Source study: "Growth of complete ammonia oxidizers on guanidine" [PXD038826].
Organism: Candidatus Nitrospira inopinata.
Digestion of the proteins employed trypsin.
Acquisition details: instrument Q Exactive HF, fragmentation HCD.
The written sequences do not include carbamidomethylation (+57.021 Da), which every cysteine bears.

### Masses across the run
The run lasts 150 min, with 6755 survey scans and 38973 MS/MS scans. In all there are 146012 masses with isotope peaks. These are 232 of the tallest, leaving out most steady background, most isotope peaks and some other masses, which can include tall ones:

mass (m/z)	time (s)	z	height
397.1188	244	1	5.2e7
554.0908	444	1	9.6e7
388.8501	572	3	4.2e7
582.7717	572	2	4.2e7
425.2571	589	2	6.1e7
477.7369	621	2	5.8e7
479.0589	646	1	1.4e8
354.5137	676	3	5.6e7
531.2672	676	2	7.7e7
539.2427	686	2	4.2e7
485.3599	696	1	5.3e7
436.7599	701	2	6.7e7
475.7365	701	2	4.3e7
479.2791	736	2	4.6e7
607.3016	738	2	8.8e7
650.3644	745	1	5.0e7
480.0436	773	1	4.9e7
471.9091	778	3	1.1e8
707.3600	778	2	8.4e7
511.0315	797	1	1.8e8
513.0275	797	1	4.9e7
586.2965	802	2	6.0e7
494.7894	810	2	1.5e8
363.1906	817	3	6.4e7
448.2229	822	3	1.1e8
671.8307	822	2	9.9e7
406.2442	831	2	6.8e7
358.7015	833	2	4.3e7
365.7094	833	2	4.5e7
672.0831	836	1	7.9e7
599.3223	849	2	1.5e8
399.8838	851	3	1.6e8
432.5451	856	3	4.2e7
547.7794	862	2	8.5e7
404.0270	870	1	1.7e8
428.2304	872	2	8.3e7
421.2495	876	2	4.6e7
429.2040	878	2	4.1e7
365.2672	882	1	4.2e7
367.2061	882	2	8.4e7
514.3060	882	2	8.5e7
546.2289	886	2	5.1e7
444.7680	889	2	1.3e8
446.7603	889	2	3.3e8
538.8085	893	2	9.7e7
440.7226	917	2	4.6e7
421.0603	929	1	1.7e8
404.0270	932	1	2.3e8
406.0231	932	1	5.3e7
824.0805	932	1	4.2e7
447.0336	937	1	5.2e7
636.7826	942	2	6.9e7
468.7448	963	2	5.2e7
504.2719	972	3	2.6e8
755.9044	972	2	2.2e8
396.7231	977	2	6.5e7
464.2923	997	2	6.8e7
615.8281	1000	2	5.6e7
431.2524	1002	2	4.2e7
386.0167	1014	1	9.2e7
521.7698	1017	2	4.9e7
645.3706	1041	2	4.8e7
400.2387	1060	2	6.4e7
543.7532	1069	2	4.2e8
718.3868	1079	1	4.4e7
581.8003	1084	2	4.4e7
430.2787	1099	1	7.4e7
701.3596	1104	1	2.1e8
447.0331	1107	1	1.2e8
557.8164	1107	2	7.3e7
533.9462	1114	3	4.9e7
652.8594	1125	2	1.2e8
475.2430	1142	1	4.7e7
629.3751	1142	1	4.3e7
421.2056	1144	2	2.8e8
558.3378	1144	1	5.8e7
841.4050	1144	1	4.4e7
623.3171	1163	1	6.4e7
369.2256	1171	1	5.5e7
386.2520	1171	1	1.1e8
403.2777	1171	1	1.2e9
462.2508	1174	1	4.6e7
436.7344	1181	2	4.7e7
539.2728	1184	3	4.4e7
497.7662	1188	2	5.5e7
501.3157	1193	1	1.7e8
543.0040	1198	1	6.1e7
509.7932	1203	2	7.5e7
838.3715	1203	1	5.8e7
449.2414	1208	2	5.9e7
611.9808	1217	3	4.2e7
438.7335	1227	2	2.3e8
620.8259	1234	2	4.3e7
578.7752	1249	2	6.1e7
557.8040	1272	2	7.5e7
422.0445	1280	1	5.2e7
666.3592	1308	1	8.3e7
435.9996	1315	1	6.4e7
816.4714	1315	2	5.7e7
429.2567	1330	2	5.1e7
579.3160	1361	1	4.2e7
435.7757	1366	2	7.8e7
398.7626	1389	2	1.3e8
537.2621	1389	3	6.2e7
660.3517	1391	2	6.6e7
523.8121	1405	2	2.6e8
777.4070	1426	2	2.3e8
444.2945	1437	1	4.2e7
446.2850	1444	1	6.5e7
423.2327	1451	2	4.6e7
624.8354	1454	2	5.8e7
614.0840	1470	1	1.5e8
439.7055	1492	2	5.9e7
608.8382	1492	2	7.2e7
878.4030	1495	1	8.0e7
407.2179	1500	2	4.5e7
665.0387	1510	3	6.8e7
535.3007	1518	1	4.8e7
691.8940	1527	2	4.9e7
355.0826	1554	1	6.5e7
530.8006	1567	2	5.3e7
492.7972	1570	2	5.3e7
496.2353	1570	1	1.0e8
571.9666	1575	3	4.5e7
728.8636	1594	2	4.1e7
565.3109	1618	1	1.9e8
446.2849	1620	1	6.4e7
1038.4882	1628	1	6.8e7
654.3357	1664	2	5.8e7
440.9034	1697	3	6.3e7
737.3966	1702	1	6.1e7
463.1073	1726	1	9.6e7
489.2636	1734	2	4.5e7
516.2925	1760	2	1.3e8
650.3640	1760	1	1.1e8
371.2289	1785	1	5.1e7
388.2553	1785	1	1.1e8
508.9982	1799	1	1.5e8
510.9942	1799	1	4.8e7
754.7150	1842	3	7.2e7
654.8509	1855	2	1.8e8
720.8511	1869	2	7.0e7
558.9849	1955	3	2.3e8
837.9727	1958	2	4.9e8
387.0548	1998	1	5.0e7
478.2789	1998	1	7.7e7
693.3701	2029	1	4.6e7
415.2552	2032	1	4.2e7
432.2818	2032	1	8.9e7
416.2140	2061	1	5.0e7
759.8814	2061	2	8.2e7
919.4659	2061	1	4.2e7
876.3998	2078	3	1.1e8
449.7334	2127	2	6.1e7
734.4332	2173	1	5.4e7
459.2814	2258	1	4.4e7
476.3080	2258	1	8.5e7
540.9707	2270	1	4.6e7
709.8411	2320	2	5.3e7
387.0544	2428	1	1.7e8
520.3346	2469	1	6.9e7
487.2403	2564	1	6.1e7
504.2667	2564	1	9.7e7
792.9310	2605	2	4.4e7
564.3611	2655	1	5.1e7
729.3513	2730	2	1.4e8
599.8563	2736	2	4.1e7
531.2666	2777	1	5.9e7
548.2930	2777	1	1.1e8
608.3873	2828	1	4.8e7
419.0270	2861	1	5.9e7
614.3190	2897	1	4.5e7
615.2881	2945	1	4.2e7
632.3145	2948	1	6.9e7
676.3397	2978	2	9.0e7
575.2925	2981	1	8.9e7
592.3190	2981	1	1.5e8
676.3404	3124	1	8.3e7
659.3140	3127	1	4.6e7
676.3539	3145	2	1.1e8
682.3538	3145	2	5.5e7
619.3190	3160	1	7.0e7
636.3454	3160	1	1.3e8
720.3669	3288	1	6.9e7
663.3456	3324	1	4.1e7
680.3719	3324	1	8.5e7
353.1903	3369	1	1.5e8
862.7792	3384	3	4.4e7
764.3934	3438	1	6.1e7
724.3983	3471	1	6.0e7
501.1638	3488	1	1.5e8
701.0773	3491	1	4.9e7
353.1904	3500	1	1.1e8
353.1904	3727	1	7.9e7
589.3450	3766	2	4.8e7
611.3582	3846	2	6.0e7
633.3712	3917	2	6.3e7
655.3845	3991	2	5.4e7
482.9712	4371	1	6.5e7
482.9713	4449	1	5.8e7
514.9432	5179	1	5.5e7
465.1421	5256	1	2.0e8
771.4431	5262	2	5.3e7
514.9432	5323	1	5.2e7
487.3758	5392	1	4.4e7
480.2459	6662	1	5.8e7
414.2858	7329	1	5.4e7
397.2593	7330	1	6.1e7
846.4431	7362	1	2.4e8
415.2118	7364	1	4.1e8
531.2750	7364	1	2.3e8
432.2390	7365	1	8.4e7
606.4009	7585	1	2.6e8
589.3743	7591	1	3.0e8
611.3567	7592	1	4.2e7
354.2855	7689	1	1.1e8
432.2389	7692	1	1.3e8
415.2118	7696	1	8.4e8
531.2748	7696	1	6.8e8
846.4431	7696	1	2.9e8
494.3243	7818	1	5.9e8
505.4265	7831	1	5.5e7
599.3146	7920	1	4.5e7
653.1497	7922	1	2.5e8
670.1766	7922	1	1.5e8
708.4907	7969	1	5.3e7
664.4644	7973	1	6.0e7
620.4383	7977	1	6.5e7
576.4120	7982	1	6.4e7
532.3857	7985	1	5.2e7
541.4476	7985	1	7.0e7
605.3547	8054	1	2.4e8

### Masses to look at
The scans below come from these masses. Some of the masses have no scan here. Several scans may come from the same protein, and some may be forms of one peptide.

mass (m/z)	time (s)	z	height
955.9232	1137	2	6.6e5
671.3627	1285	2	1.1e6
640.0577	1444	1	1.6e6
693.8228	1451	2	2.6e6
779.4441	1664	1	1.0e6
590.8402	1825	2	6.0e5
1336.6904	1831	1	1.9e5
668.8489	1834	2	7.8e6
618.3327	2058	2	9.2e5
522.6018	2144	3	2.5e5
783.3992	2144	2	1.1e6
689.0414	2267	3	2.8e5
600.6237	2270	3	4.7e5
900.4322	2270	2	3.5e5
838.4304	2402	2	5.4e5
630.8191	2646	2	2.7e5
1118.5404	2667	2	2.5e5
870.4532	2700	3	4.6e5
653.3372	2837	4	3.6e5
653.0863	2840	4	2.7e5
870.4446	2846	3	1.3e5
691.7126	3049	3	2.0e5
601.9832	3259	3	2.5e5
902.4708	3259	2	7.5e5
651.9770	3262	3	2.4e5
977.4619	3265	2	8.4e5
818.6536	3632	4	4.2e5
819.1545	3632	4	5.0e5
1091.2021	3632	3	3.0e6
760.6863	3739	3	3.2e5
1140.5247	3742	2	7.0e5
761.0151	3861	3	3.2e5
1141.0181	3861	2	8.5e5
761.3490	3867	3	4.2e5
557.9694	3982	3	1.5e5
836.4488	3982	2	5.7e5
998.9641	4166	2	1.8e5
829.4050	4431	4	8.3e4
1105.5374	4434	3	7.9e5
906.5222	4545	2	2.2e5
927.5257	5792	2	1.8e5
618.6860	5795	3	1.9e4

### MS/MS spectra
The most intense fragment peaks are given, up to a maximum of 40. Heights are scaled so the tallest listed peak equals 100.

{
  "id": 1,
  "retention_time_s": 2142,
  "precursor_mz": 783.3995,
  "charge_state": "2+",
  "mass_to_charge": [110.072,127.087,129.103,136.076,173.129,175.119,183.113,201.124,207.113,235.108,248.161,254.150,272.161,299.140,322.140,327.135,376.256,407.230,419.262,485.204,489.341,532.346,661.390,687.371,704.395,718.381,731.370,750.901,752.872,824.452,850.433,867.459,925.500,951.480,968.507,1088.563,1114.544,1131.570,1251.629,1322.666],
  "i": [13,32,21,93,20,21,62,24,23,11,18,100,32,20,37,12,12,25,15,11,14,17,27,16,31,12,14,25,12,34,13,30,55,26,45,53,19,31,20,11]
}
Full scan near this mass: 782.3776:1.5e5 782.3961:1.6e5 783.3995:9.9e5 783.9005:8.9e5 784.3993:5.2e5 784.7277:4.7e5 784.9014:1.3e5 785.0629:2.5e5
Fragment ions: y2 +TK 248.161, y3 +K[+43.0058] 419.262, y4 +L 532.346, y6 +GD 704.395, y7 +Y 867.459, y8 +T 968.507, y9 +Y 1131.570, b2 +IS 201.124, b3 +A 272.161, y1-18 129.103, y6-17 687.371, y7-17 850.433, y8-17 951.480, y9-17 1114.544, b2-18 183.113, b3-18 254.150, a2 173.129, int. AY-28 207.113, int. AY 235.108, int. YY-28 299.140, int. SAY 322.140, int. YY 327.135, int. SAYY 485.204, Imm-Y 136.076
Top candidate: ISAYYTYGDLK[+43.0058]TK
ID confidence: 85%
Protein: Short chain amide porin (NITINOP_3364, A0A0S4KWX2, Candidatus Nitrospira)

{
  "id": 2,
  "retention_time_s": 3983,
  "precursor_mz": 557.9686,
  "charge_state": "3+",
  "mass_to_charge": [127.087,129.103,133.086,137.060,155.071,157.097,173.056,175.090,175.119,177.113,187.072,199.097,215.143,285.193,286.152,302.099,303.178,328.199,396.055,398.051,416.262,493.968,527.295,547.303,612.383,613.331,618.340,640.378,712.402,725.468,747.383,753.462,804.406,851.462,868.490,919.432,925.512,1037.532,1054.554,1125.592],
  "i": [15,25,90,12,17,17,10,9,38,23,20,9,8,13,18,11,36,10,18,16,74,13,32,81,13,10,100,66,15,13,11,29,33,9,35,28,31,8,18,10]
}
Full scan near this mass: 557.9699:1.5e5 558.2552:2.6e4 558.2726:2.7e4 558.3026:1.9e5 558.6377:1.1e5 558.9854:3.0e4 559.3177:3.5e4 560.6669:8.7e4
Fragment ions: y1 +R 175.119, y2 +Q 303.178, y3 +I 416.262, y4 +M 547.303, y5 +A 618.340, y6 +E 747.383, y7 +G 804.406, y8 +D 919.432, b1 +[+43.0058]-L 157.097, b4 +VRD 527.295, b5 +L 640.378, b6 +L 753.462, b7 +D 868.490, b8 +G 925.512, b9 +E 1054.554, b10 +A 1125.592, y2-17 286.152, b7-17 851.462, b9-17 1037.532, a1 129.103, a5 612.383, a6 725.468, int. DG 173.056, int. GE 187.072, int. DGE 302.099
Top candidate: [+43.0058]-LVRDLLDGEAMIQR
ID confidence: 85%
Protein: Uncharacterized protein (NITINOP_2115, A0A0S4KTI3, Candidatus Nitrospira)

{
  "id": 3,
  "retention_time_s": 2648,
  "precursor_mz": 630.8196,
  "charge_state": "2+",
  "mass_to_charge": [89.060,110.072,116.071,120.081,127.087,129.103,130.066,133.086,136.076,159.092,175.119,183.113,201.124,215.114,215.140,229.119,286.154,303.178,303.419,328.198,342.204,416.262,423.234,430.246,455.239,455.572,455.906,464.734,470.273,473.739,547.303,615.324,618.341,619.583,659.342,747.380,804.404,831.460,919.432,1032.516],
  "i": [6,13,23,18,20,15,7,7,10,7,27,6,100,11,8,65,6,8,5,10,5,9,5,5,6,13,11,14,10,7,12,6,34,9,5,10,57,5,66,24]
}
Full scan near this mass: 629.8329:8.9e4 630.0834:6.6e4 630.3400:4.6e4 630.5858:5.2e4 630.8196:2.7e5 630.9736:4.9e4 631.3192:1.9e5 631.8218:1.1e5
Against scan 2, this peptide measures about 411.26 Da lighter. Shared peaks include that scan's y1, y2, y3, y4, y5, y6, y7 and y8. Shifted by that mass: that scan's b5 to 229.119 (b2 here), b6 to 342.204 (b3 here).
Fragment ions: y1 +R 175.119, y2 +Q 303.178, y3 +I 416.262, y4 +M 547.303, y5 +A 618.341, y6 +E 747.380, y7 +G 804.404, y8 +D 919.432, y9 +L 1032.516, b2 +DL 229.119, b3 +L 342.204, y2-17 286.154, a2 201.124
Top candidate: DLLDGEAMIQR
ID confidence: 99%
Protein: Uncharacterized protein (NITINOP_2115, A0A0S4KTI3, Candidatus Nitrospira)

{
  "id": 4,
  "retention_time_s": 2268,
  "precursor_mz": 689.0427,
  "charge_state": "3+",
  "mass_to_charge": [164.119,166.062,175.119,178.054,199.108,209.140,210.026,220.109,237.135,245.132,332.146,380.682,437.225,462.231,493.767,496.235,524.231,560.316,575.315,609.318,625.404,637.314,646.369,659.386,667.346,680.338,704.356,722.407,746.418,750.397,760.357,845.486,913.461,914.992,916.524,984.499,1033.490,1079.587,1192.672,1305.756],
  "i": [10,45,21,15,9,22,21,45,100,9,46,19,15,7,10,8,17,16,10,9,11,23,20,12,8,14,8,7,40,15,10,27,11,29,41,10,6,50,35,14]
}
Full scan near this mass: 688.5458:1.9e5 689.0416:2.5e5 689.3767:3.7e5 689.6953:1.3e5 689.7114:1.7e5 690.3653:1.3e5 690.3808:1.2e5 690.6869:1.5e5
Fragment ions: y1 +R 175.119, y5 560.316, y6 +V 659.386, y7 +S 746.418, y8 +V 845.486, y9 +A 916.524, y10 +Y 1079.587, y11 +L 1192.672, y12 +L 1305.756, y17(2+) 914.992, b2 +VH 237.135, b7 760.357, b7(2+) 380.682, b8(2+) +L 437.225, b9(2+) +L 493.767, a2 209.140, int. PMGTH 524.231, int. PMGTHL 637.314
Top candidate: VHPMGTHLLYAVSVSQGLR
ID confidence: 99%
Protein: Short chain amide porin (NITINOP_3364, A0A0S4KWX2, Candidatus Nitrospira)

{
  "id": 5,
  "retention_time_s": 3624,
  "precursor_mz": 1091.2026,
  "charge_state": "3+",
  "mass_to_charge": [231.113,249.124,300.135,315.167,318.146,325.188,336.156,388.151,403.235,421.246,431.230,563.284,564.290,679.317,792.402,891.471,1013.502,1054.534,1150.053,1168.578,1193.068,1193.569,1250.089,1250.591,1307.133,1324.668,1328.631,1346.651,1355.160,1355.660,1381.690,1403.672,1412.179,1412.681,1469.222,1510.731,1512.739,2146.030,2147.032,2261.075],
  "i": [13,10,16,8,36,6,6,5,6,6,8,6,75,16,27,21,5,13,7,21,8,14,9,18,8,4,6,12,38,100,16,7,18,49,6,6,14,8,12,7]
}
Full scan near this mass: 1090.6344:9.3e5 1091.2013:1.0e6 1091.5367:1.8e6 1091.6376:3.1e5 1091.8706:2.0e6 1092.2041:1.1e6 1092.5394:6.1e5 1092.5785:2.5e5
Fragment ions: y5 564.290, y6 +D 679.317, y7 +I 792.402, y8 +V 891.471, y9 +Y 1054.534, y10 +N 1168.578, y12 +GV 1324.668, y13 +G 1381.690, y14 +E 1510.731, y21(2+) 1193.068, y22(2+) +N 1250.089, y24(2+) +PL 1355.160, y25(2+) +N 1412.179, b2 +FT 249.124, b3 +S 336.156, b5 +IN 563.284, y24-17(2+) 1346.651, y25-17(2+) 1403.672, b2-18 231.113, b3-18 318.146, b4-18 431.230, int. SIN 315.167, int. INP 325.188, y21(2+) iso1 1193.569, y22(2+) iso1 1250.591, y24(2+) iso1 1355.660, y25(2+) iso1 1412.681
Top candidate: FTSINPLNSSTRQEWEGGVNYVIDGFNAR
ID confidence: 99%
Protein: Short chain amide porin (NITINOP_3364, A0A0S4KWX2, Candidatus Nitrospira)

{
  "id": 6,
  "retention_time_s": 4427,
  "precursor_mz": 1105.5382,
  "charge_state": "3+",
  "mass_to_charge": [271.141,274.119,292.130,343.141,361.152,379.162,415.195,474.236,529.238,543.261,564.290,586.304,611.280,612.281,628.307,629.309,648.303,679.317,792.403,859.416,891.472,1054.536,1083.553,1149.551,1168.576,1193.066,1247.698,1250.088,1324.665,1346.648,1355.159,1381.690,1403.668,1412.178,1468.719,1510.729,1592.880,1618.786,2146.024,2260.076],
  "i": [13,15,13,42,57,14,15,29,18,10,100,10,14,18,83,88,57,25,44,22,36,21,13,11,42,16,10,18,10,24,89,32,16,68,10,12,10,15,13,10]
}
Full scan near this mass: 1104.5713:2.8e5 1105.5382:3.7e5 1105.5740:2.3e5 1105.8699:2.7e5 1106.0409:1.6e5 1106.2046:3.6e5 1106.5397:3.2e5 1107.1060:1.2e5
Compared with scan 5, this peptide measures about 43.01 Da heavier. The peaks in common include scan 5's y10, y12, y13, y14, y21(2+), y22(2+), y24(2+) and y25(2+). Moved by the same mass: scan 5's b2 to 292.130, b3 to 379.162.
Fragment ions: y5 564.290, y6 +D 679.317, y7 +I 792.403, y8 +V 891.472, y9 +Y 1054.536, y10 +N 1168.576, y12 +GV 1324.665, y13 +G 1381.690, y14 +E 1510.729, y20(2+) 1149.551, y21(2+) +S 1193.066, y22(2+) +N 1250.088, y24(2+) +PL 1355.159, y25(2+) +N 1412.178, y26(2+) +I 1468.719, b2 +[+43.0058]-FT 292.130, b3 +S 379.162, b14 1618.786, y24-17(2+) 1346.648, y25-17(2+) 1403.668, b2-18 274.119, b3-18 361.152, b4-18 474.236, int. GVN 271.141
Top candidate: [+43.0058]-FTSINPLNSSTRQEWEGGVNYVIDGFNAR
ID confidence: 85%
Protein: Short chain amide porin (NITINOP_3364, A0A0S4KWX2, Candidatus Nitrospira)

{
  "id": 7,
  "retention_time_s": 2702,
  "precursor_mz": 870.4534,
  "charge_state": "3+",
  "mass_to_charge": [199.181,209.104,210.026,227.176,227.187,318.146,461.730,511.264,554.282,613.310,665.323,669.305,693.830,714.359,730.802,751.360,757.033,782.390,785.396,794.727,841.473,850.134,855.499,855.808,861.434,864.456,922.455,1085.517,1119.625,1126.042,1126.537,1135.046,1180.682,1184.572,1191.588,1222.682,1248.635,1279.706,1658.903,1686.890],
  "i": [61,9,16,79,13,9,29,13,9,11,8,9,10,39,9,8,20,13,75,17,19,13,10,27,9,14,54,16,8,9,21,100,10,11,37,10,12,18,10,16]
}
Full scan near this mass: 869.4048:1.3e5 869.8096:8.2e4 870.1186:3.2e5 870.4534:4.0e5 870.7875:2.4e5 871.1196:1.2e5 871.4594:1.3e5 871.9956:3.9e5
Fragment ions: y5 613.310, y6 +T 714.359, y7 +A 785.396, y8 +H 922.455, y8(2+) 461.730, y9 +Y 1085.517, y11(2+) +PF 665.323, y12(2+) +G 693.830, y20(2+) 1135.046, y20(3+) 757.033, y21(2+) +L 1191.588, y21(3+) 794.727, b2 +LL 227.176, b11 1222.682, b12 +G 1279.706, b15 +PFY 1686.890, y20-18(2+) 1126.042, y20-17(2+) 1126.537, a2 199.181, a15 1658.903, int. HA 209.104
Top candidate: LLLPSERGELNGPFYHATYAGFR with an M+1 precursor
ID confidence: 90%
Protein: Short chain amide porin (NITINOP_3364, A0A0S4KWX2, Candidatus Nitrospira)

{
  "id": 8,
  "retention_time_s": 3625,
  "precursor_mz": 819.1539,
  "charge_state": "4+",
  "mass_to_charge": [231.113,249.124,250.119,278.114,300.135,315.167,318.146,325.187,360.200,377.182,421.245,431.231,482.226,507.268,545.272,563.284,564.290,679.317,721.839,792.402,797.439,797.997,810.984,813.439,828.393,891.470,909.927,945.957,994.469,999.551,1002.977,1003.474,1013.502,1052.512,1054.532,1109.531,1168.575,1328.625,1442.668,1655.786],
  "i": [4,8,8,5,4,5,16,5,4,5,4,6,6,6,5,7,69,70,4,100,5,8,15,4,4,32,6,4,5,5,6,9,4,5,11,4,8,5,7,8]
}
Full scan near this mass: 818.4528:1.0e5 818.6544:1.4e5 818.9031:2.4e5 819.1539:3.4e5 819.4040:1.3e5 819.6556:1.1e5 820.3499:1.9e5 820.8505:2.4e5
Fragment ions: y3 +NAR 360.200, y4 +F 507.268, y5 +G 564.290, y6 +D 679.317, y7 +I 792.402, y8 +V 891.470, y9 +Y 1054.532, y10 +N 1168.575, b2 +FT 249.124, b5 +SIN 563.284, b16(2+) 945.957, b18(2+) +GG 1002.977, b19(2+) +V 1052.512, b20(2+) +N 1109.531, b2-18 231.113, b3-18 318.146, b4-18 431.231, b5-18 545.272, b18-17(2+) 994.469, int. NY-28 250.119, int. NY 278.114, int. SIN 315.167, int. INP 325.187, int. VNY 377.182, b18(2+) iso1 1003.474
Top candidate: FTSINPLNSSTRQEWEGGVNYVIDGFNAR with an M+2 precursor
ID confidence: 90%
Protein: Short chain amide porin (NITINOP_3364, A0A0S4KWX2, Candidatus Nitrospira)

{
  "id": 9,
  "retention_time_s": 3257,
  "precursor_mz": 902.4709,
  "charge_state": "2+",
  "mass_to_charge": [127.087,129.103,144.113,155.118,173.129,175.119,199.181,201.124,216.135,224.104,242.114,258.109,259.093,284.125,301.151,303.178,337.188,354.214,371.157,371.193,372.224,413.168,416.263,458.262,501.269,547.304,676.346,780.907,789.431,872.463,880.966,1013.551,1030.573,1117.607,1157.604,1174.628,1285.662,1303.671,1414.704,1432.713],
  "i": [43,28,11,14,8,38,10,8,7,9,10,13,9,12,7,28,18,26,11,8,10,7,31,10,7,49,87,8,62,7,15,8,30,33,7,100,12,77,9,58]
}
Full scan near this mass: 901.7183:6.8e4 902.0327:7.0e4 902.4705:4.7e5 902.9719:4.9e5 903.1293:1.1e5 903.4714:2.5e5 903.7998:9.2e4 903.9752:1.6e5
Fragment ions: y1 +R 175.119, y2 +Q 303.178, y3 +L 416.263, y4 +M 547.304, y5 +E 676.346, y6 +I 789.431, y8 +QL 1030.573, y9 +S 1117.607, y10 +G 1174.628, y11 +E 1303.671, y12 +E 1432.713, b2 +LS 201.124, b3 +K[+43.0058] 372.224, b4 +E 501.269, y8-17 1013.551, y10-17 1157.604, y11-18 1285.662, y12-18 1414.704, b3-18 354.214, a2 173.129, int. EE 259.093, int. K[+43.0058]E 301.151
Top candidate: LSK[+43.0058]EEGSQLIEMLQR
ID confidence: 80%
Lower-ranked matches: [+43.0058]-LSKEEGSQLIEMLQR [10%]
Localization is not certain.
Protein: Uncharacterized protein (NITINOP_2115, A0A0S4KTI3, Candidatus Nitrospira)

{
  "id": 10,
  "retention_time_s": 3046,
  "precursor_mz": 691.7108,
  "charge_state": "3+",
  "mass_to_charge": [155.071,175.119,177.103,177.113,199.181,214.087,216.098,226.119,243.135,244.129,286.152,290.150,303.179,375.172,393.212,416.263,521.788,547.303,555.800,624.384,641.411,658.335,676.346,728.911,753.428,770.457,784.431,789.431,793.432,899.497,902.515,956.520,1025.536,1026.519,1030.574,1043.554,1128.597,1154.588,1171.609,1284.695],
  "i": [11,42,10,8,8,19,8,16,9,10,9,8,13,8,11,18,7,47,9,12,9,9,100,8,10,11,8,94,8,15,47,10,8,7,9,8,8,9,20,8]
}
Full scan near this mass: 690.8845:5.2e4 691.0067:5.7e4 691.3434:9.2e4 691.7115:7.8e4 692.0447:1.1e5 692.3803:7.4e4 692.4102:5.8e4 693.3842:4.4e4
Fragment ions: y1 +R 175.119, y2 +Q 303.179, y3 +L 416.263, y4 +M 547.303, y5 +E 676.346, y6 +I 789.431, y7 +L 902.515, y8 +Q 1030.574, b5 641.411, b6 +E 770.457, b7 +E 899.497, b8 +G 956.520, b9 +S 1043.554, b10 +Q 1171.609, b11 +L 1284.695, y2-17 286.152, y5-18 658.335, b5-17 624.384, b6-17 753.428, b9-18 1025.536, b9-17 1026.519, b10-17 1154.588, int. SQ 216.098, int. IE 243.135
Top candidate: IRLSK[+43.0058]EEGSQLIEMLQR
ID confidence: 90%
Protein: Uncharacterized protein (NITINOP_2115, A0A0S4KTI3, Candidatus Nitrospira)

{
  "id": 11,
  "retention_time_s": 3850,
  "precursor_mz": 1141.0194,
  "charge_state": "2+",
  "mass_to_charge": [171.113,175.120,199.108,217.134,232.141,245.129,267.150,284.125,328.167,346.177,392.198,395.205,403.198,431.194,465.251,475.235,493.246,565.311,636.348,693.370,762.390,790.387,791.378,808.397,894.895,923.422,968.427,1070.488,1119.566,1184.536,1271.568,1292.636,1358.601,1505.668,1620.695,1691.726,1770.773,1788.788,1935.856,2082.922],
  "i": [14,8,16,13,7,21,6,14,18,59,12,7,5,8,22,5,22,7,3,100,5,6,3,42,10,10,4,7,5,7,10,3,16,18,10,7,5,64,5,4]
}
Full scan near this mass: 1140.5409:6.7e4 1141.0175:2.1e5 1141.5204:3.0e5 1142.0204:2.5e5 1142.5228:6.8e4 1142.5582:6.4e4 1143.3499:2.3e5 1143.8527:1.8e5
Fragment ions: y1 +R 175.120, y2 +G 232.141, y3 +Y 395.205, y5 +GL 565.311, y6 +A 636.348, y7 +G 693.370, y8 +N[+0.9840] 808.397, y10 +FD 1070.488, y11 +N 1184.536, y12 +S 1271.568, y14 +FS 1505.668, y15 +D 1620.695, y16 +A 1691.726, y17 +P 1788.788, y17(2+) 894.895, y18 +F 1935.856, y18(2+) 968.427, y19 +F 2082.922, b2 +TP 199.108, b3 +F 346.177, b4 +F 493.246, b12 1358.601, y8-17 791.378, y17-18 1770.773, b3-18 328.167, b4-18 475.235, a2 171.113, a4 465.251, int. PF-28 217.134, int. PF 245.129, int. PAD 284.125, int. PFF 392.198, int. FPAD 431.194
Top candidate: TPFFPADFSSNFDN[+0.9840]GAGLYGR
ID confidence: 99%
Protein: Short chain amide porin (NITINOP_3364, A0A0S4KWX2, Candidatus Nitrospira)

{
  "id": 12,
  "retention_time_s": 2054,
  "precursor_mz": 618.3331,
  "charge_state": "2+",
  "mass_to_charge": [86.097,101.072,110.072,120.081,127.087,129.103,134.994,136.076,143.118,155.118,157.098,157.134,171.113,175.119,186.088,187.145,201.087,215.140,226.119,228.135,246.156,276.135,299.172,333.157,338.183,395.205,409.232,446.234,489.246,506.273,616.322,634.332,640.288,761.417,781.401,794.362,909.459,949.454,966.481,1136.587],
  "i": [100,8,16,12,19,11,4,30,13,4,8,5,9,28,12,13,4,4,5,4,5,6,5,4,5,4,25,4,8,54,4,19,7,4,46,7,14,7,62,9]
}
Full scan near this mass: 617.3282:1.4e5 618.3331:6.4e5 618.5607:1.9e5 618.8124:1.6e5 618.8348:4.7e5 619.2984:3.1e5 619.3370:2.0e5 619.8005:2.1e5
Fragment ions: y1 +R 175.119, y2 +A 246.156, y4 +PY 506.273, y5 +Q 634.332, y6 +F 781.401, y7 +Q 909.459, y8 +G 966.481, y10 +GI 1136.587, b2 +VG 157.098, y4-17 489.246, y8-17 949.454, a2 129.103, int. GI-28 143.118, int. GI 171.113, int. GQ 186.088, int. QP 226.119, int. GIG 228.135, int. QF 276.135, int. IGQ 299.172, int. GQF 333.157, Imm-L/I 86.097, Imm-Q 101.072, Imm-F 120.081, Imm-Y 136.076
Top candidate: VGIGQFQPYAR
ID confidence: 99%
Protein: Short chain amide porin (NITINOP_3364, A0A0S4KWX2, Candidatus Nitrospira)

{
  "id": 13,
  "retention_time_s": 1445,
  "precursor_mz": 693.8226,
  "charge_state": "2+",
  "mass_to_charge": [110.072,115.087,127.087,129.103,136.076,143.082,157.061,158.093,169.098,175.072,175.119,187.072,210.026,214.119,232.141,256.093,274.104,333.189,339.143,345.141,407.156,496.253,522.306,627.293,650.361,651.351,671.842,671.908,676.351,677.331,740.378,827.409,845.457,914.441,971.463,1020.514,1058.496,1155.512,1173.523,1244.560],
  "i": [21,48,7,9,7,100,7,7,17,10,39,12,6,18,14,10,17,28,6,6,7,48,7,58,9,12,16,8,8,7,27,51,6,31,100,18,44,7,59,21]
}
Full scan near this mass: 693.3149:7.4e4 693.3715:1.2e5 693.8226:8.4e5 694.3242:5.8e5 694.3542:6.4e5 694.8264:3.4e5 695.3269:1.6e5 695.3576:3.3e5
Fragment ions: y1 +R 175.119, y2 +G 232.141, y3 +T 333.189, y4 +Y 496.253, y5 +M 627.293, y6 +L 740.378, y7 +S 827.409, y8 +S 914.441, y9 +G 971.463, y10 +S 1058.496, y11 +N[+0.9840] 1173.523, y12 +A 1244.560, b2 +AA 143.082, b3 +A 214.119, y1-17 158.093, a2 115.087, int. SS-18 157.061, int. SS 175.072, int. AN[+0.9840] 187.072, int. AN[+0.9840]S-18 256.093, int. AN[+0.9840]S 274.104, int. AAN[+0.9840]S 345.141, Imm-Y 136.076
Top candidate: AAAN[+0.9840]SGSSLMYTGR
ID confidence: 99%
Protein: Short chain amide porin (NITINOP_3364, A0A0S4KWX2, Candidatus Nitrospira)

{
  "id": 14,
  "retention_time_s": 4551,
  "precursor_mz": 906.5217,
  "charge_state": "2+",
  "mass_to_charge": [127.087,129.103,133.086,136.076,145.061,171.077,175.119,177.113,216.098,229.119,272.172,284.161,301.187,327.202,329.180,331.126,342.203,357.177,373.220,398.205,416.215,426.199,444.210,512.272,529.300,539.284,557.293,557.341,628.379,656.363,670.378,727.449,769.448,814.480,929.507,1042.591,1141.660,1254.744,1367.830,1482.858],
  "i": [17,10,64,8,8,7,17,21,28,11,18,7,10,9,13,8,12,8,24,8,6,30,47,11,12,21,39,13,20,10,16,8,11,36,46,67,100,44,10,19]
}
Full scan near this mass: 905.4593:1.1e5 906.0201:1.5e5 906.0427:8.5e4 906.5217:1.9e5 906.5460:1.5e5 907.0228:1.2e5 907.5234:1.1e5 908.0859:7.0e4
Fragment ions: y1 +R 175.119, y2 +P 272.172, y3 +T 373.220, y5 +AL 557.341, y6 +A 628.379, y7 +V 727.449, y8 +S 814.480, y9 +D 929.507, y10 +I 1042.591, y11 +V 1141.660, y12 +I 1254.744, y13 +L 1367.830, y14 +D 1482.858, b2 +SG 145.061, b3 +A 216.098, b4 +I 329.180, b5 +D 444.210, b6 +L 557.293, b7 +I 670.378, b8 +V 769.448, b5-18 426.199, b6-18 539.284, a4 301.187, a5 416.215, a6 529.300, int. ID 229.119, int. IDL 342.203, int. GAID 357.177
Top candidate: SGAIDLIVIDSVAALTPR with an M+1 precursor
ID confidence: 99%
Protein: Protein RecA (recA, A0A0S4KYC5, Candidatus Nitrospira)

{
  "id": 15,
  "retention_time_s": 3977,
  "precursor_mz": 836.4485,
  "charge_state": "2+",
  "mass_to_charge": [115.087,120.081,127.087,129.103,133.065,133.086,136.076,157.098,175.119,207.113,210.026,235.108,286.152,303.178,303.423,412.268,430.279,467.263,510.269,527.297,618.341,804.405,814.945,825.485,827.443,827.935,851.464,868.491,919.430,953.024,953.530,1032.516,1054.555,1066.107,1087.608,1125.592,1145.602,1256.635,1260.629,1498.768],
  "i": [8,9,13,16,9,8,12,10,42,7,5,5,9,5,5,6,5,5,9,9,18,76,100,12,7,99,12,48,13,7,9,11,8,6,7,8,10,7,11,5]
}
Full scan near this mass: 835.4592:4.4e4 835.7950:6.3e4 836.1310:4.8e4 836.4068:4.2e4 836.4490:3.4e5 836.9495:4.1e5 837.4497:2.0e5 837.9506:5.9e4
Same neutral mass as scan 2, in a different charge state and at about the same time. Recurring here: scan 2's b7, b9, b10, y1, y2, y5, y7 and y8.
Fragment ions: y1 +R 175.119, y2 +Q 303.178, y5 +AMI 618.341, y7 +GE 804.405, y8 +D 919.430, y9 +L 1032.516, y10 +L 1145.602, y11 +D 1260.629, b1 +[+43.0058]-L 157.098, b3 +VR 412.268, b4 +D 527.297, b7 +LLD 868.491, b9 +GE 1054.555, b10 +A 1125.592, b11 +M 1256.635, y2-17 286.152, y13-17 1498.768, b4-17 510.269, b7-17 851.464, a1 129.103, precursor-18(2+) 827.443, precursor-17(2+) 827.935
Top candidate: [+43.0058]-LVRDLLDGEAMIQR
ID confidence: 90%
Protein: Uncharacterized protein (NITINOP_2115, A0A0S4KTI3, Candidatus Nitrospira)

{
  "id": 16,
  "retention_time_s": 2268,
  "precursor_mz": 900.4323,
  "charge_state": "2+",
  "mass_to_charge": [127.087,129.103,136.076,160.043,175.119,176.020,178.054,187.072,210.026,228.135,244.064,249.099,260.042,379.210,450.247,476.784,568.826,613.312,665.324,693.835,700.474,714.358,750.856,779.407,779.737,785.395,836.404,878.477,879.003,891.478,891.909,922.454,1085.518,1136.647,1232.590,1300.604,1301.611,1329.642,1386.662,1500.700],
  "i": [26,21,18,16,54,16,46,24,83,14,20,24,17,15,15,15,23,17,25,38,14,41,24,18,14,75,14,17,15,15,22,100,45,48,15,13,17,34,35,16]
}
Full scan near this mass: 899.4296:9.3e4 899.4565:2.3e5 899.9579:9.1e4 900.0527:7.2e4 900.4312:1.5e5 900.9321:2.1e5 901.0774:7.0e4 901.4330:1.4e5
Fragment ions: y1 +R 175.119, y3 +GF 379.210, y4 +A 450.247, y5 +Y 613.312, y6 +T 714.358, y7 +A 785.395, y8 +H 922.454, y9 +Y 1085.518, y10 +F 1232.590, y11 +P 1329.642, y11(2+) 665.324, y12 +G 1386.662, y12(2+) 693.835, y13 +N 1500.700, y13(2+) 750.856, b2 +GE 187.072, precursor-17(2+) 891.909, int. LN 228.135, Imm-Y 136.076
Top candidate: GELNGPFYHATYAGFR
ID confidence: 99%
Protein: Short chain amide porin (NITINOP_3364, A0A0S4KWX2, Candidatus Nitrospira)

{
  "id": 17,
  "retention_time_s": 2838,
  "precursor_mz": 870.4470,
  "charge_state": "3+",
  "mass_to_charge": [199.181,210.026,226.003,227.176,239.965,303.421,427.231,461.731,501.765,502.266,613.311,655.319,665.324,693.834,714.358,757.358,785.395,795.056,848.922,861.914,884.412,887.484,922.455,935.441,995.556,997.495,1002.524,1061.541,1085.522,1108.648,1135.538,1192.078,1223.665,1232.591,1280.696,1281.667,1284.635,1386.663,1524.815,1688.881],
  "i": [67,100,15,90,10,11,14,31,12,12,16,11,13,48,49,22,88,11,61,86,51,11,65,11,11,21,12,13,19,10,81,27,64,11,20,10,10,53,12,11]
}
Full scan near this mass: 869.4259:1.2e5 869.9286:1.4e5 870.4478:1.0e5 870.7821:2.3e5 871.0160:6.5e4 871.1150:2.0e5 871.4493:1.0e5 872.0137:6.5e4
Compared with scan 16, the neutral mass is about 809.47 Da heavier. Shared peaks include scan 16's y6, y7, y8, y9, y10, y11(2+), y12 and y12(2+).
Fragment ions: y5 613.311, y6 +T 714.358, y7 +A 785.395, y8 +H 922.455, y8(2+) 461.731, y9 +Y 1085.522, y10 +F 1232.591, y11(2+) +P 665.324, y12 +G 1386.663, y12(2+) 693.834, y20(2+) 1135.538, y20(3+) 757.358, y21(2+) +L 1192.078, y21(3+) 795.056, b2 +LL 227.176, b9 995.556, b10 +L 1108.648, b11 +N[+0.9840] 1223.665, b12 +G 1280.696, b14 +PF 1524.815, a2 199.181
Top candidate: LLLPSERGELN[+0.9840]GPFYHATYAGFR
ID confidence: 99%
Protein: Short chain amide porin (NITINOP_3364, A0A0S4KWX2, Candidatus Nitrospira)

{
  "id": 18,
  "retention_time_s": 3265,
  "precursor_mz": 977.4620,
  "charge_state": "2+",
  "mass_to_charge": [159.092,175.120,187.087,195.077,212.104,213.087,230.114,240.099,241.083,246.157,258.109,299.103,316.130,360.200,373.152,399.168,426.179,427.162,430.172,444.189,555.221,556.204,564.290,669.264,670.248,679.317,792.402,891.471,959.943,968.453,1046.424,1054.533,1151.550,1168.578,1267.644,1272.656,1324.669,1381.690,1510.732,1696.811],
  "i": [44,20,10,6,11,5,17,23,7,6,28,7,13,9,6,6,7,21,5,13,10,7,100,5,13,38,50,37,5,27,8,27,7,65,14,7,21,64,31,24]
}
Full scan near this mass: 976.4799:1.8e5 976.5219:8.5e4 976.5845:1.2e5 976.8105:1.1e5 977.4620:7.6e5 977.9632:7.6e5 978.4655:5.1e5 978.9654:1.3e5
Compared with scan 5, the neutral mass is about 1317.68 Da lighter. Recurring here: scan 5's y6, y7, y8, y9, y10, y12, y13 and y14.
Fragment ions: y1 +R 175.120, y2 +A 246.157, y3 +N 360.200, y5 +GF 564.290, y6 +D 679.317, y7 +I 792.402, y8 +V 891.471, y9 +Y 1054.533, y10 +N 1168.578, y11 +V 1267.644, y12 +G 1324.669, y13 +G 1381.690, y14 +E 1510.732, y15 +W 1696.811, b2 +QE 258.109, b3 +W 444.189, y10-17 1151.550, b2-18 240.099, b2-17 241.083, b3-18 426.179, b3-17 427.162, b4-18 555.221, b4-17 556.204, b6-18 669.264, b6-17 670.248, b9-17 1046.424, a2 230.114, precursor-18(2+) 968.453, int. EW 316.130, int. WEG 373.152, int. WEGG 430.172, Imm-W 159.092
Top candidate: QEWEGGVNYVIDGFNAR
ID confidence: 99%
Protein: Short chain amide porin (NITINOP_3364, A0A0S4KWX2, Candidatus Nitrospira)

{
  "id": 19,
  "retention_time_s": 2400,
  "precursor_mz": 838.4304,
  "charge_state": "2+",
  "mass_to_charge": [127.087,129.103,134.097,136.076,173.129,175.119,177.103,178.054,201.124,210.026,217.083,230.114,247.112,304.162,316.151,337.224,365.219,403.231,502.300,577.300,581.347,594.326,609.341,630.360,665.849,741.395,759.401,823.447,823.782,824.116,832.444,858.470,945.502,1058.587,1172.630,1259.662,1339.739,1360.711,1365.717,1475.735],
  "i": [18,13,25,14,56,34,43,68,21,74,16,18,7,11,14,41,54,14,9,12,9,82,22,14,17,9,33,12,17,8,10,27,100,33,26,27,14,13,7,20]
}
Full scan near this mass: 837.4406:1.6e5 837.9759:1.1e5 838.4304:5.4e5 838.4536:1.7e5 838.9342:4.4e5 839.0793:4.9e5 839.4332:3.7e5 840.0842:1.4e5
Fragment ions: y1 +R 175.119, y2 +E 304.162, y3 +V 403.231, y4 +V 502.300, y5 +Q 630.360, y6 +E 759.401, y7 +V 858.470, y8 +S 945.502, y9 +L 1058.587, y10 +N 1172.630, y11 +S 1259.662, y12 +T 1360.711, y13 +D 1475.735, b2 +SI 201.124, b3 +D 316.151, y6-18 741.395, a2 173.129, int. DT 217.083
Top candidate: SIDTSNLSVEQVVER
ID confidence: 99%
Protein: Cytidylate kinase (cmk, A0A0S4KSF7, Candidatus Nitrospira)

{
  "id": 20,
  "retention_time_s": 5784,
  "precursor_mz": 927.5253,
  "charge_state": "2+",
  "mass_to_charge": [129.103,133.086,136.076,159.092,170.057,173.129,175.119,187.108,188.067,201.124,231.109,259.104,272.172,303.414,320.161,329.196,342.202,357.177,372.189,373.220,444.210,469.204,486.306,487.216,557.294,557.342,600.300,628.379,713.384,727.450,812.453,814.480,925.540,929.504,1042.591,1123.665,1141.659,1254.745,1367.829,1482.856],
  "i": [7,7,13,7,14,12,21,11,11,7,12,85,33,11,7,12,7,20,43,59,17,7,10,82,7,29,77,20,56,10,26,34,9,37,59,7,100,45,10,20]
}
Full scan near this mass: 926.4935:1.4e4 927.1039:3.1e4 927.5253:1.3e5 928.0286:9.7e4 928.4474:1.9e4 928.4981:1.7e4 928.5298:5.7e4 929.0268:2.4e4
Fragment ions: y1 +R 175.119, y2 +P 272.172, y3 +T 373.220, y4 +L 486.306, y5 +A 557.342, y6 +A 628.379, y7 +V 727.450, y8 +S 814.480, y9 +D 929.504, y10 +I 1042.591, y11 +V 1141.659, y12 +I 1254.745, y13 +L 1367.829, y14 +D 1482.856, b2 +[+43.0058]-SG 188.067, b3 +A 259.104, b4 +I 372.189, b5 +D 487.216, b6 +L 600.300, b7 +I 713.384, b8 +V 812.453, b9 +I 925.540, b2-18 170.057, b5-18 469.204, a3 231.109, int. SV 187.108, int. IDL 342.202, int. GAID 357.177
Top candidate: [+43.0058]-SGAIDLIVIDSVAALTPR
ID confidence: 90%
Protein: Protein RecA (recA, A0A0S4KYC5, Candidatus Nitrospira)

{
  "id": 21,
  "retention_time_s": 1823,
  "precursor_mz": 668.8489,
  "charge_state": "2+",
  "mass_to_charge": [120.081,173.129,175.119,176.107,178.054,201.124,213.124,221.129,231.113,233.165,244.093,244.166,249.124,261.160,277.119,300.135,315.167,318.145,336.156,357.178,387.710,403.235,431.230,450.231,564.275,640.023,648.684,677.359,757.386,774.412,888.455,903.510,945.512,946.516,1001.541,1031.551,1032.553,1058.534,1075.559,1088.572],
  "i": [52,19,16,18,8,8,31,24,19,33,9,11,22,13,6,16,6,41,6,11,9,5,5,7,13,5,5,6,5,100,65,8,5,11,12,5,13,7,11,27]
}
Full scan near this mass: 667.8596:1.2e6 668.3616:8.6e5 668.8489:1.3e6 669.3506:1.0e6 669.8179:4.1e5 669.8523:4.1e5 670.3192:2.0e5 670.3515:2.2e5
Compared with scan 5, this peptide measures about 1934.90 Da lighter. The peaks in common include scan 5's b2 and b3. Moved by the same mass, divided by the ion's charge: scan 5's y24(2+) to 387.710 (y7(2+) here).
Fragment ions: y1 +R 175.119, y4 +SST 450.231, y5 +N 564.275, y6 +L 677.359, y7 +P 774.412, y7(2+) 387.710, y8 +N 888.455, y9 +I 1001.541, y10 +S 1088.572, b2 +FT 249.124, b3 +S 336.156, y7-17 757.386, b2-18 231.113, b3-18 318.145, b4-18 431.230, a2 221.129, int. SI-28 173.129, int. SI 201.124, int. SIN 315.167, Imm-F 120.081
Top candidate: FTSINPLNSSTR
ID confidence: 99%
Protein: Short chain amide porin (NITINOP_3364, A0A0S4KWX2, Candidatus Nitrospira)

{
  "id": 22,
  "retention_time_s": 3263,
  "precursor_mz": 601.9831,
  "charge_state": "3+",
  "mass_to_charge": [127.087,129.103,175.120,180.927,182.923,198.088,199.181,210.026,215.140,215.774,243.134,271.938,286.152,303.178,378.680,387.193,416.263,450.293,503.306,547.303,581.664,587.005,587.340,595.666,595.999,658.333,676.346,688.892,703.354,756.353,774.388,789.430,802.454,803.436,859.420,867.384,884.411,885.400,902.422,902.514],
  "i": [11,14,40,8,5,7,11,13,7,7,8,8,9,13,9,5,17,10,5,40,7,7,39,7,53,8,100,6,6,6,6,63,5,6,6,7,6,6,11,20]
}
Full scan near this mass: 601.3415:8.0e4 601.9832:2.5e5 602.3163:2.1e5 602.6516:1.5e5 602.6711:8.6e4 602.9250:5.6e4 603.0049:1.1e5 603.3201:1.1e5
Compared with scan 10, the neutral mass is about 269.18 Da lighter. Shared peaks include scan 10's y1, y2, y3, y4, y5, y6 and y7. Moved by the same mass: that scan's b10 to 902.422 (b8 here).
Fragment ions: y1 +R 175.120, y2 +Q 303.178, y3 +L 416.263, y4 +M 547.303, y5 +E 676.346, y6 +I 789.430, y7 +L 902.514, b8 902.422, y2-17 286.152, y5-18 658.333, b7-18 756.353, b7-18(2+) 378.680, b8-18 884.411, b8-17 885.400, int. IE-28 215.140, int. IE 243.134
Top candidate: LSK[+43.0058]EEGSQLIEMLQR
ID confidence: 55%
Lower-ranked matches: [+43.0058]-LSKEEGSQLIEMLQR [30%]
Localization is not certain.
Protein: Uncharacterized protein (NITINOP_2115, A0A0S4KTI3, Candidatus Nitrospira)

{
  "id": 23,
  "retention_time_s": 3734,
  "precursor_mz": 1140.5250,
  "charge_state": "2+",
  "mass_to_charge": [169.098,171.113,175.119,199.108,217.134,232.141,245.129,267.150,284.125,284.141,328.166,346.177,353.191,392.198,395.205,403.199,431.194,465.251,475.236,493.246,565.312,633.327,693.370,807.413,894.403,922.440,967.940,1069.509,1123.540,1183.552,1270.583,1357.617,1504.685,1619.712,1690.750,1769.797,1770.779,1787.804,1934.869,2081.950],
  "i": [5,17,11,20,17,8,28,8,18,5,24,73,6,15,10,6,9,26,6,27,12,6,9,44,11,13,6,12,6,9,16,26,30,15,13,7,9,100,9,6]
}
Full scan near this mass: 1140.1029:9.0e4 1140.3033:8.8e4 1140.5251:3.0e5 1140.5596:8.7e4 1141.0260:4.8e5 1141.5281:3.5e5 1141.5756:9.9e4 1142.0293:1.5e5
Relative to scan 11, the neutral mass is about 0.99 Da lighter. Shared peaks include scan 11's b2, b3, b4, y1, y2, y3, y5 and y7. Shifted by that mass: that scan's y8 to 807.413, y10 to 1069.509, y11 to 1183.552, y12 to 1270.583, y14 to 1504.685.
Fragment ions: y1 +R 175.119, y2 +G 232.141, y3 +Y 395.205, y5 +GL 565.312, y7 +GA 693.370, y8 +N 807.413, y9 +D 922.440, y10 +F 1069.509, y11 +N 1183.552, y12 +S 1270.583, y13 +S 1357.617, y14 +F 1504.685, y15 +D 1619.712, y16 +A 1690.750, y17 +P 1787.804, y17(2+) 894.403, y18 +F 1934.869, y18(2+) 967.940, y19 +F 2081.950, b2 +TP 199.108, b3 +F 346.177, b4 +F 493.246, y17-18 1769.797, y17-17 1770.779, b3-18 328.166, b4-18 475.236, a2 171.113, a4 465.251, int. PA 169.098, int. PF-28 217.134, int. PF 245.129, int. PAD 284.125, int. PFF 392.198, int. FPAD 431.194
Top candidate: TPFFPADFSSNFDNGAGLYGR
ID confidence: 99%
Protein: Short chain amide porin (NITINOP_3364, A0A0S4KWX2, Candidatus Nitrospira)

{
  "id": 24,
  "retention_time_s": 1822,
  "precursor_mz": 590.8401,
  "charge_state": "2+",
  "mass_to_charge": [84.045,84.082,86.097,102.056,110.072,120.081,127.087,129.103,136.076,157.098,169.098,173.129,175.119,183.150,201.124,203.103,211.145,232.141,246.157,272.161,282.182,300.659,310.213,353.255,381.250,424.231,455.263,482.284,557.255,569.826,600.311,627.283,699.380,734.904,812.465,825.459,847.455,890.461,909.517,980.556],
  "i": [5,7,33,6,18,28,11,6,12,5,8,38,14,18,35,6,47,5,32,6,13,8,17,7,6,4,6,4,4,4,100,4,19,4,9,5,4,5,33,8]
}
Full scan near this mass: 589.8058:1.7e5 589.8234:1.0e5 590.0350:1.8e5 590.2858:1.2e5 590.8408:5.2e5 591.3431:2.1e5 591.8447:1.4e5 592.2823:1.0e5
Fragment ions: y1 +R 175.119, y2 +A 246.157, y6 600.311, y6(2+) 300.659, y7 +V 699.380, y8 +L 812.465, y9 +P 909.517, y9(2+) 455.263, y10 +A 980.556, b2 +SI 201.124, b3 +A 272.161, a2 173.129, int. AP 169.098, int. PL-28 183.150, int. PL 211.145, int. IAP 282.182, int. PLV 310.213, int. APLV 381.250, Imm-L/I 86.097
Top candidate: SIAPLVPAADAR
ID confidence: 99%
Protein: Cytidylate kinase (cmk, A0A0S4KSF7, Candidatus Nitrospira)

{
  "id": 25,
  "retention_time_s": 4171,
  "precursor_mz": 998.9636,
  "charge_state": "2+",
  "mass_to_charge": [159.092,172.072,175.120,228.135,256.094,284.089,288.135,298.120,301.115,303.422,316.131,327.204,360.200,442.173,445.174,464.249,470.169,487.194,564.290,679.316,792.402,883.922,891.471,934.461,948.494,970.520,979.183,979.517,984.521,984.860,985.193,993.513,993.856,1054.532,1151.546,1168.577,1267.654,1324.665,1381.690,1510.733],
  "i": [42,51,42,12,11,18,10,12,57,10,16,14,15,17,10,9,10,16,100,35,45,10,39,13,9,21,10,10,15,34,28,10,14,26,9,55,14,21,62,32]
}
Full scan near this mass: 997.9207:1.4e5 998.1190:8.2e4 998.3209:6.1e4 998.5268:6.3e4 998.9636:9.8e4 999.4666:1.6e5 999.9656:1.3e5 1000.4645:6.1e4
Compared with scan 18, the neutral mass is about 43.00 Da heavier. Recurring here: that scan's y7, y8, y9, y10, y11, y12, y13 and y14. Moved by the same mass: that scan's b2 to 301.115, b3 to 487.194.
Fragment ions: y1 +R 175.120, y3 +NA 360.200, y5 +GF 564.290, y6 +D 679.316, y7 +I 792.402, y8 +V 891.471, y9 +Y 1054.532, y10 +N 1168.577, y11 +V 1267.654, y12 +G 1324.665, y13 +G 1381.690, y14 +E 1510.733, b1 +[+43.0058]-Q 172.072, b2 +E 301.115, b3 +W 487.194, y10-17 1151.546, b2-17 284.089, b3-17 470.169, int. EW-28 288.135, int. EW-18 298.120, int. EW 316.131, int. EWE 445.174, Imm-W 159.092
Top candidate: [+43.0058]-QEWEGGVNYVIDGFNAR
ID confidence: 85%
Protein: Short chain amide porin (NITINOP_3364, A0A0S4KWX2, Candidatus Nitrospira)

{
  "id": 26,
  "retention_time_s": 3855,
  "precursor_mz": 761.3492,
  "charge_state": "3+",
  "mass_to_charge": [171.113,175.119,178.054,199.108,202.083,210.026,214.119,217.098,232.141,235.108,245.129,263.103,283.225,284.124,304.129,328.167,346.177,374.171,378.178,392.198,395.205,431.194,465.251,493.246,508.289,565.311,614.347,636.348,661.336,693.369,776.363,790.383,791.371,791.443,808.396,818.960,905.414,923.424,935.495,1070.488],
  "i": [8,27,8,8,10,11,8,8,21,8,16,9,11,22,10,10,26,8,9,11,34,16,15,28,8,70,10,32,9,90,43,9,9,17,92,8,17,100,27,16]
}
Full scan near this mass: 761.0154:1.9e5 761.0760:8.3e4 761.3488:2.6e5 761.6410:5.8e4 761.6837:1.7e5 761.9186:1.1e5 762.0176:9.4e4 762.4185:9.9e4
Fragment ions: y1 +R 175.119, y2 +G 232.141, y3 +Y 395.205, y4 +L 508.289, y5 +G 565.311, y6 +A 636.348, y7 +G 693.369, y8 +N[+0.9840] 808.396, y10 +FD 1070.488, b2 +TP 199.108, b3 +F 346.177, b4 +F 493.246, b6 +PA 661.336, b7 +D 776.363, b8 +F 923.424, y3-17 378.178, y8-17 791.371, b3-18 328.167, b8-18 905.414, a2 171.113, a4 465.251, int. SN 202.083, int. FS-18 217.098, int. FS 235.108, int. PF 245.129, int. DF 263.103, int. PAD 284.124, int. PFF 392.198, int. FPAD 431.194
Top candidate: TPFFPADFSSNFDN[+0.9840]GAGLYGR with an M+1 precursor
ID confidence: 90%
Protein: Short chain amide porin (NITINOP_3364, A0A0S4KWX2, Candidatus Nitrospira)

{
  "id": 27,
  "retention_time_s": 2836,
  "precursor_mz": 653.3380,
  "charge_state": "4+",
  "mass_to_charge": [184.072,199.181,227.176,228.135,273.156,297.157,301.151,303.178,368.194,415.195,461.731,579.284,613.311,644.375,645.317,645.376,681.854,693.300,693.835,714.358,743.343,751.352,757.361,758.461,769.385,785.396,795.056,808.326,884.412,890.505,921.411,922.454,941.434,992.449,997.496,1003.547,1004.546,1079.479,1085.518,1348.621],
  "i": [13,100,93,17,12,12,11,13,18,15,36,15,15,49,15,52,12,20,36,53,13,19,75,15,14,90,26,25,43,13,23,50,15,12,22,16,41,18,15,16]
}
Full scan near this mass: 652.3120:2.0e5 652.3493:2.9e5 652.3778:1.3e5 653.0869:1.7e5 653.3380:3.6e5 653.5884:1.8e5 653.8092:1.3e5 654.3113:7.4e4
Fragment ions: y5 613.311, y6 +T 714.358, y7 +A 785.396, y8 +H 922.454, y8(2+) 461.731, y9 +Y 1085.518, y12(2+) +GPF 693.835, y13(2+) +N[+0.9840] 751.352, y20(3+) 757.361, y21(3+) +L 795.056, b2 +LL 227.176, a2 199.181
Top candidate: LLLPSERGELN[+0.9840]GPFYHATYAGFR with an M+1 precursor
ID confidence: 90%
Protein: Short chain amide porin (NITINOP_3364, A0A0S4KWX2, Candidatus Nitrospira)

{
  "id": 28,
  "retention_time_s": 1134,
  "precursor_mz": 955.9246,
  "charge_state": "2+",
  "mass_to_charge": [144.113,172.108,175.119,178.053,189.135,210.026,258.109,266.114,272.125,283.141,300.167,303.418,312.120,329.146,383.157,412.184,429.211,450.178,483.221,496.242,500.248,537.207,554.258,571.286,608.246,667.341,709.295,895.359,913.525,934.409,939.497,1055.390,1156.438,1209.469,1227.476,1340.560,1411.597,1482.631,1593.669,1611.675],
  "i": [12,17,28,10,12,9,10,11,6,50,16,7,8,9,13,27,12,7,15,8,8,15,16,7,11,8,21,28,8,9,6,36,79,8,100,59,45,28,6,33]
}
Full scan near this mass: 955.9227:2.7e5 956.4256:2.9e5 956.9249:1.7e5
Fragment ions: y1 +R 175.119, y3 +CD 450.178, y4 +S 537.207, y5 +A 608.246, y6 +T 709.295, y8 +GE 895.359, y9 +C 1055.390, y10 +T 1156.438, y11 +A 1227.476, y12 +L 1340.560, y13 +A 1411.597, y14 +A 1482.631, y15 +E 1611.675, b2 +K[+43.0058]Q 300.167, b3 +E 429.211, b4 +A 500.248, b5 +A 571.286, y11-18 1209.469, y15-18 1593.669, b2-17 283.141, b3-17 412.184, b4-17 483.221, b5-17 554.258, b6-17 667.341, a1 144.113, int. QE 258.109, int. EAA 272.125, int. QEA 329.146
Top candidate: K[+43.0058]QEAALATCGETASCDR
ID confidence: 75%
Lower-ranked matches: [+43.0058]-KQEAALATCGETASCDR [10%]
Localization is not certain.
Protein: Uncharacterized protein (NITINOP_2115, A0A0S4KTI3, Candidatus Nitrospira)

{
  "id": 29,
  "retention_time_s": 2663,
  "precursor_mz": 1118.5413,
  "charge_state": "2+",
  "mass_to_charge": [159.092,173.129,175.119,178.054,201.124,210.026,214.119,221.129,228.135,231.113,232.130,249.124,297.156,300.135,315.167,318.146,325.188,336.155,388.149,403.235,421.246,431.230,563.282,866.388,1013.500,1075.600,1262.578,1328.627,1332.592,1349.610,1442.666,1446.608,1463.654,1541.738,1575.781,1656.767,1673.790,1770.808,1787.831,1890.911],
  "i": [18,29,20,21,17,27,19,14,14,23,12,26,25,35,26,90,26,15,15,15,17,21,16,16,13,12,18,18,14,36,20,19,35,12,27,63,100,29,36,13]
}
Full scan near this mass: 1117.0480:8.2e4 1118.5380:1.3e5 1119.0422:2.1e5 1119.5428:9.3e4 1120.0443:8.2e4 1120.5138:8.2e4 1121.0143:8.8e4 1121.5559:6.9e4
Compared with scan 21, this peptide measures about 899.38 Da heavier. The peaks in common include scan 21's b2 and b3. Moved by the same mass: that scan's y4 to 1349.610 (y12 here), y5 to 1463.654 (y13 here), y7 to 1673.790 (y15 here), y8 to 1787.831 (y16 here).
Fragment ions: y2 +VN 232.130, y11 1262.578, y12 +S 1349.610, y13 +N 1463.654, y15 +PL 1673.790, y16 +N 1787.831, b2 +FT 249.124, b3 +S 336.155, b5 +IN 563.282, b14 1575.781, b16 +WE 1890.911, y2-18 214.119, y12-17 1332.592, y15-17 1656.767, y16-17 1770.808, b2-18 231.113, b3-18 318.146, b4-18 431.230, a2 221.129, int. SI-28 173.129, int. SI 201.124, int. IN 228.135, int. SIN-18 297.156, int. SIN 315.167, int. INP 325.188, Imm-W 159.092
Top candidate: FTSINPLNSSTRQEWEGGVN
ID confidence: 99%
Protein: Short chain amide porin (NITINOP_3364, A0A0S4KWX2, Candidatus Nitrospira)

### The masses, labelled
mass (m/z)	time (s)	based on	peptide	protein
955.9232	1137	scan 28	K[+43.0058]QEAALATCGETASCDR (site uncertain)	Uncharacterized protein (A0A0S4KTI3)
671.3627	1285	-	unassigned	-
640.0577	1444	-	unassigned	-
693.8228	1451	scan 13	AAAN[+0.9840]SGSSLMYTGR	Short chain amide porin (A0A0S4KWX2)
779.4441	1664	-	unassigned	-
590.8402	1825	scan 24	SIAPLVPAADAR	cmk
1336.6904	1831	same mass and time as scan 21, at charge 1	FTSINPLNSSTR	Short chain amide porin (A0A0S4KWX2)
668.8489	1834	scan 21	FTSINPLNSSTR	Short chain amide porin (A0A0S4KWX2)
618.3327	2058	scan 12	VGIGQFQPYAR	Short chain amide porin (A0A0S4KWX2)
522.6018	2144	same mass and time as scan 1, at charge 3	ISAYYTYGDLK[+43.0058]TK	Short chain amide porin (A0A0S4KWX2)
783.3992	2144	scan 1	ISAYYTYGDLK[+43.0058]TK	Short chain amide porin (A0A0S4KWX2)
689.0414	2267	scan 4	VHPMGTHLLYAVSVSQGLR	Short chain amide porin (A0A0S4KWX2)
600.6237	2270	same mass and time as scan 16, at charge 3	GELNGPFYHATYAGFR	Short chain amide porin (A0A0S4KWX2)
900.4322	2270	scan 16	GELNGPFYHATYAGFR	Short chain amide porin (A0A0S4KWX2)
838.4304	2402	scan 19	SIDTSNLSVEQVVER	cmk
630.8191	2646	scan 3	DLLDGEAMIQR	Uncharacterized protein (A0A0S4KTI3)
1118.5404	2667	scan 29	FTSINPLNSSTRQEWEGGVN	Short chain amide porin (A0A0S4KWX2)
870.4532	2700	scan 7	LLLPSERGELNGPFYHATYAGFR with an M+1 precursor	Short chain amide porin (A0A0S4KWX2)
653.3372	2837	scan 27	LLLPSERGELN[+0.9840]GPFYHATYAGFR with an M+1 precursor	Short chain amide porin (A0A0S4KWX2)
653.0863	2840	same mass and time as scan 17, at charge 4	LLLPSERGELN[+0.9840]GPFYHATYAGFR	Short chain amide porin (A0A0S4KWX2)
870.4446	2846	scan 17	LLLPSERGELN[+0.9840]GPFYHATYAGFR	Short chain amide porin (A0A0S4KWX2)
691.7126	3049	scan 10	IRLSK[+43.0058]EEGSQLIEMLQR	Uncharacterized protein (A0A0S4KTI3)
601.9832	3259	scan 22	LSK[+43.0058]EEGSQLIEMLQR (site uncertain)	Uncharacterized protein (A0A0S4KTI3)
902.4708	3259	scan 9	LSK[+43.0058]EEGSQLIEMLQR (site uncertain)	Uncharacterized protein (A0A0S4KTI3)
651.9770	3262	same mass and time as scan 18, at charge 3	QEWEGGVNYVIDGFNAR	Short chain amide porin (A0A0S4KWX2)
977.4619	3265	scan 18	QEWEGGVNYVIDGFNAR	Short chain amide porin (A0A0S4KWX2)
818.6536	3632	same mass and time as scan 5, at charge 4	FTSINPLNSSTRQEWEGGVNYVIDGFNAR	Short chain amide porin (A0A0S4KWX2)
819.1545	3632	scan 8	FTSINPLNSSTRQEWEGGVNYVIDGFNAR with an M+2 precursor	Short chain amide porin (A0A0S4KWX2)
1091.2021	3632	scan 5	FTSINPLNSSTRQEWEGGVNYVIDGFNAR	Short chain amide porin (A0A0S4KWX2)
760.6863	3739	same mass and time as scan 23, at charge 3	TPFFPADFSSNFDNGAGLYGR	Short chain amide porin (A0A0S4KWX2)
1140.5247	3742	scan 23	TPFFPADFSSNFDNGAGLYGR	Short chain amide porin (A0A0S4KWX2)
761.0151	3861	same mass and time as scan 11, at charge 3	TPFFPADFSSNFDN[+0.9840]GAGLYGR	Short chain amide porin (A0A0S4KWX2)
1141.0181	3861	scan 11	TPFFPADFSSNFDN[+0.9840]GAGLYGR	Short chain amide porin (A0A0S4KWX2)
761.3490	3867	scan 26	TPFFPADFSSNFDN[+0.9840]GAGLYGR with an M+1 precursor	Short chain amide porin (A0A0S4KWX2)
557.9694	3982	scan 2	[+43.0058]-LVRDLLDGEAMIQR	Uncharacterized protein (A0A0S4KTI3)
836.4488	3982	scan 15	[+43.0058]-LVRDLLDGEAMIQR	Uncharacterized protein (A0A0S4KTI3)
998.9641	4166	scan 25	[+43.0058]-QEWEGGVNYVIDGFNAR	Short chain amide porin (A0A0S4KWX2)
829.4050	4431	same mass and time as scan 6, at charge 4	[+43.0058]-FTSINPLNSSTRQEWEGGVNYVIDGFNAR	Short chain amide porin (A0A0S4KWX2)
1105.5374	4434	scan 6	[+43.0058]-FTSINPLNSSTRQEWEGGVNYVIDGFNAR	Short chain amide porin (A0A0S4KWX2)
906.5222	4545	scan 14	SGAIDLIVIDSVAALTPR with an M+1 precursor	recA
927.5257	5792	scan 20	[+43.0058]-SGAIDLIVIDSVAALTPR	recA
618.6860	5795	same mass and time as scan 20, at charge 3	[+43.0058]-SGAIDLIVIDSVAALTPR	recA

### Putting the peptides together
- Scans 1, 4, 5, 6, 7, 8, 11, 12, 13, 16, 17, 18, 21, 23, 25, 26, 27 and 29: 11 peptides of Short chain amide porin (NITINOP_3364, A0A0S4KWX2, Candidatus Nitrospira). These scans cover residues 139-182, 192-224 and 348-400 of its 427 residues.
- Scans 2, 3, 9, 10, 15, 22 and 28: 5 peptides of Uncharacterized protein (NITINOP_2115, A0A0S4KTI3, Candidatus Nitrospira). These scans cover residues 47-63 and 142-172 of its 247 residues.
- Scans 19 and 24: 2 peptides of Cytidylate kinase (cmk, A0A0S4KSF7, Candidatus Nitrospira). These scans cover residues 184-210 of its 219 residues.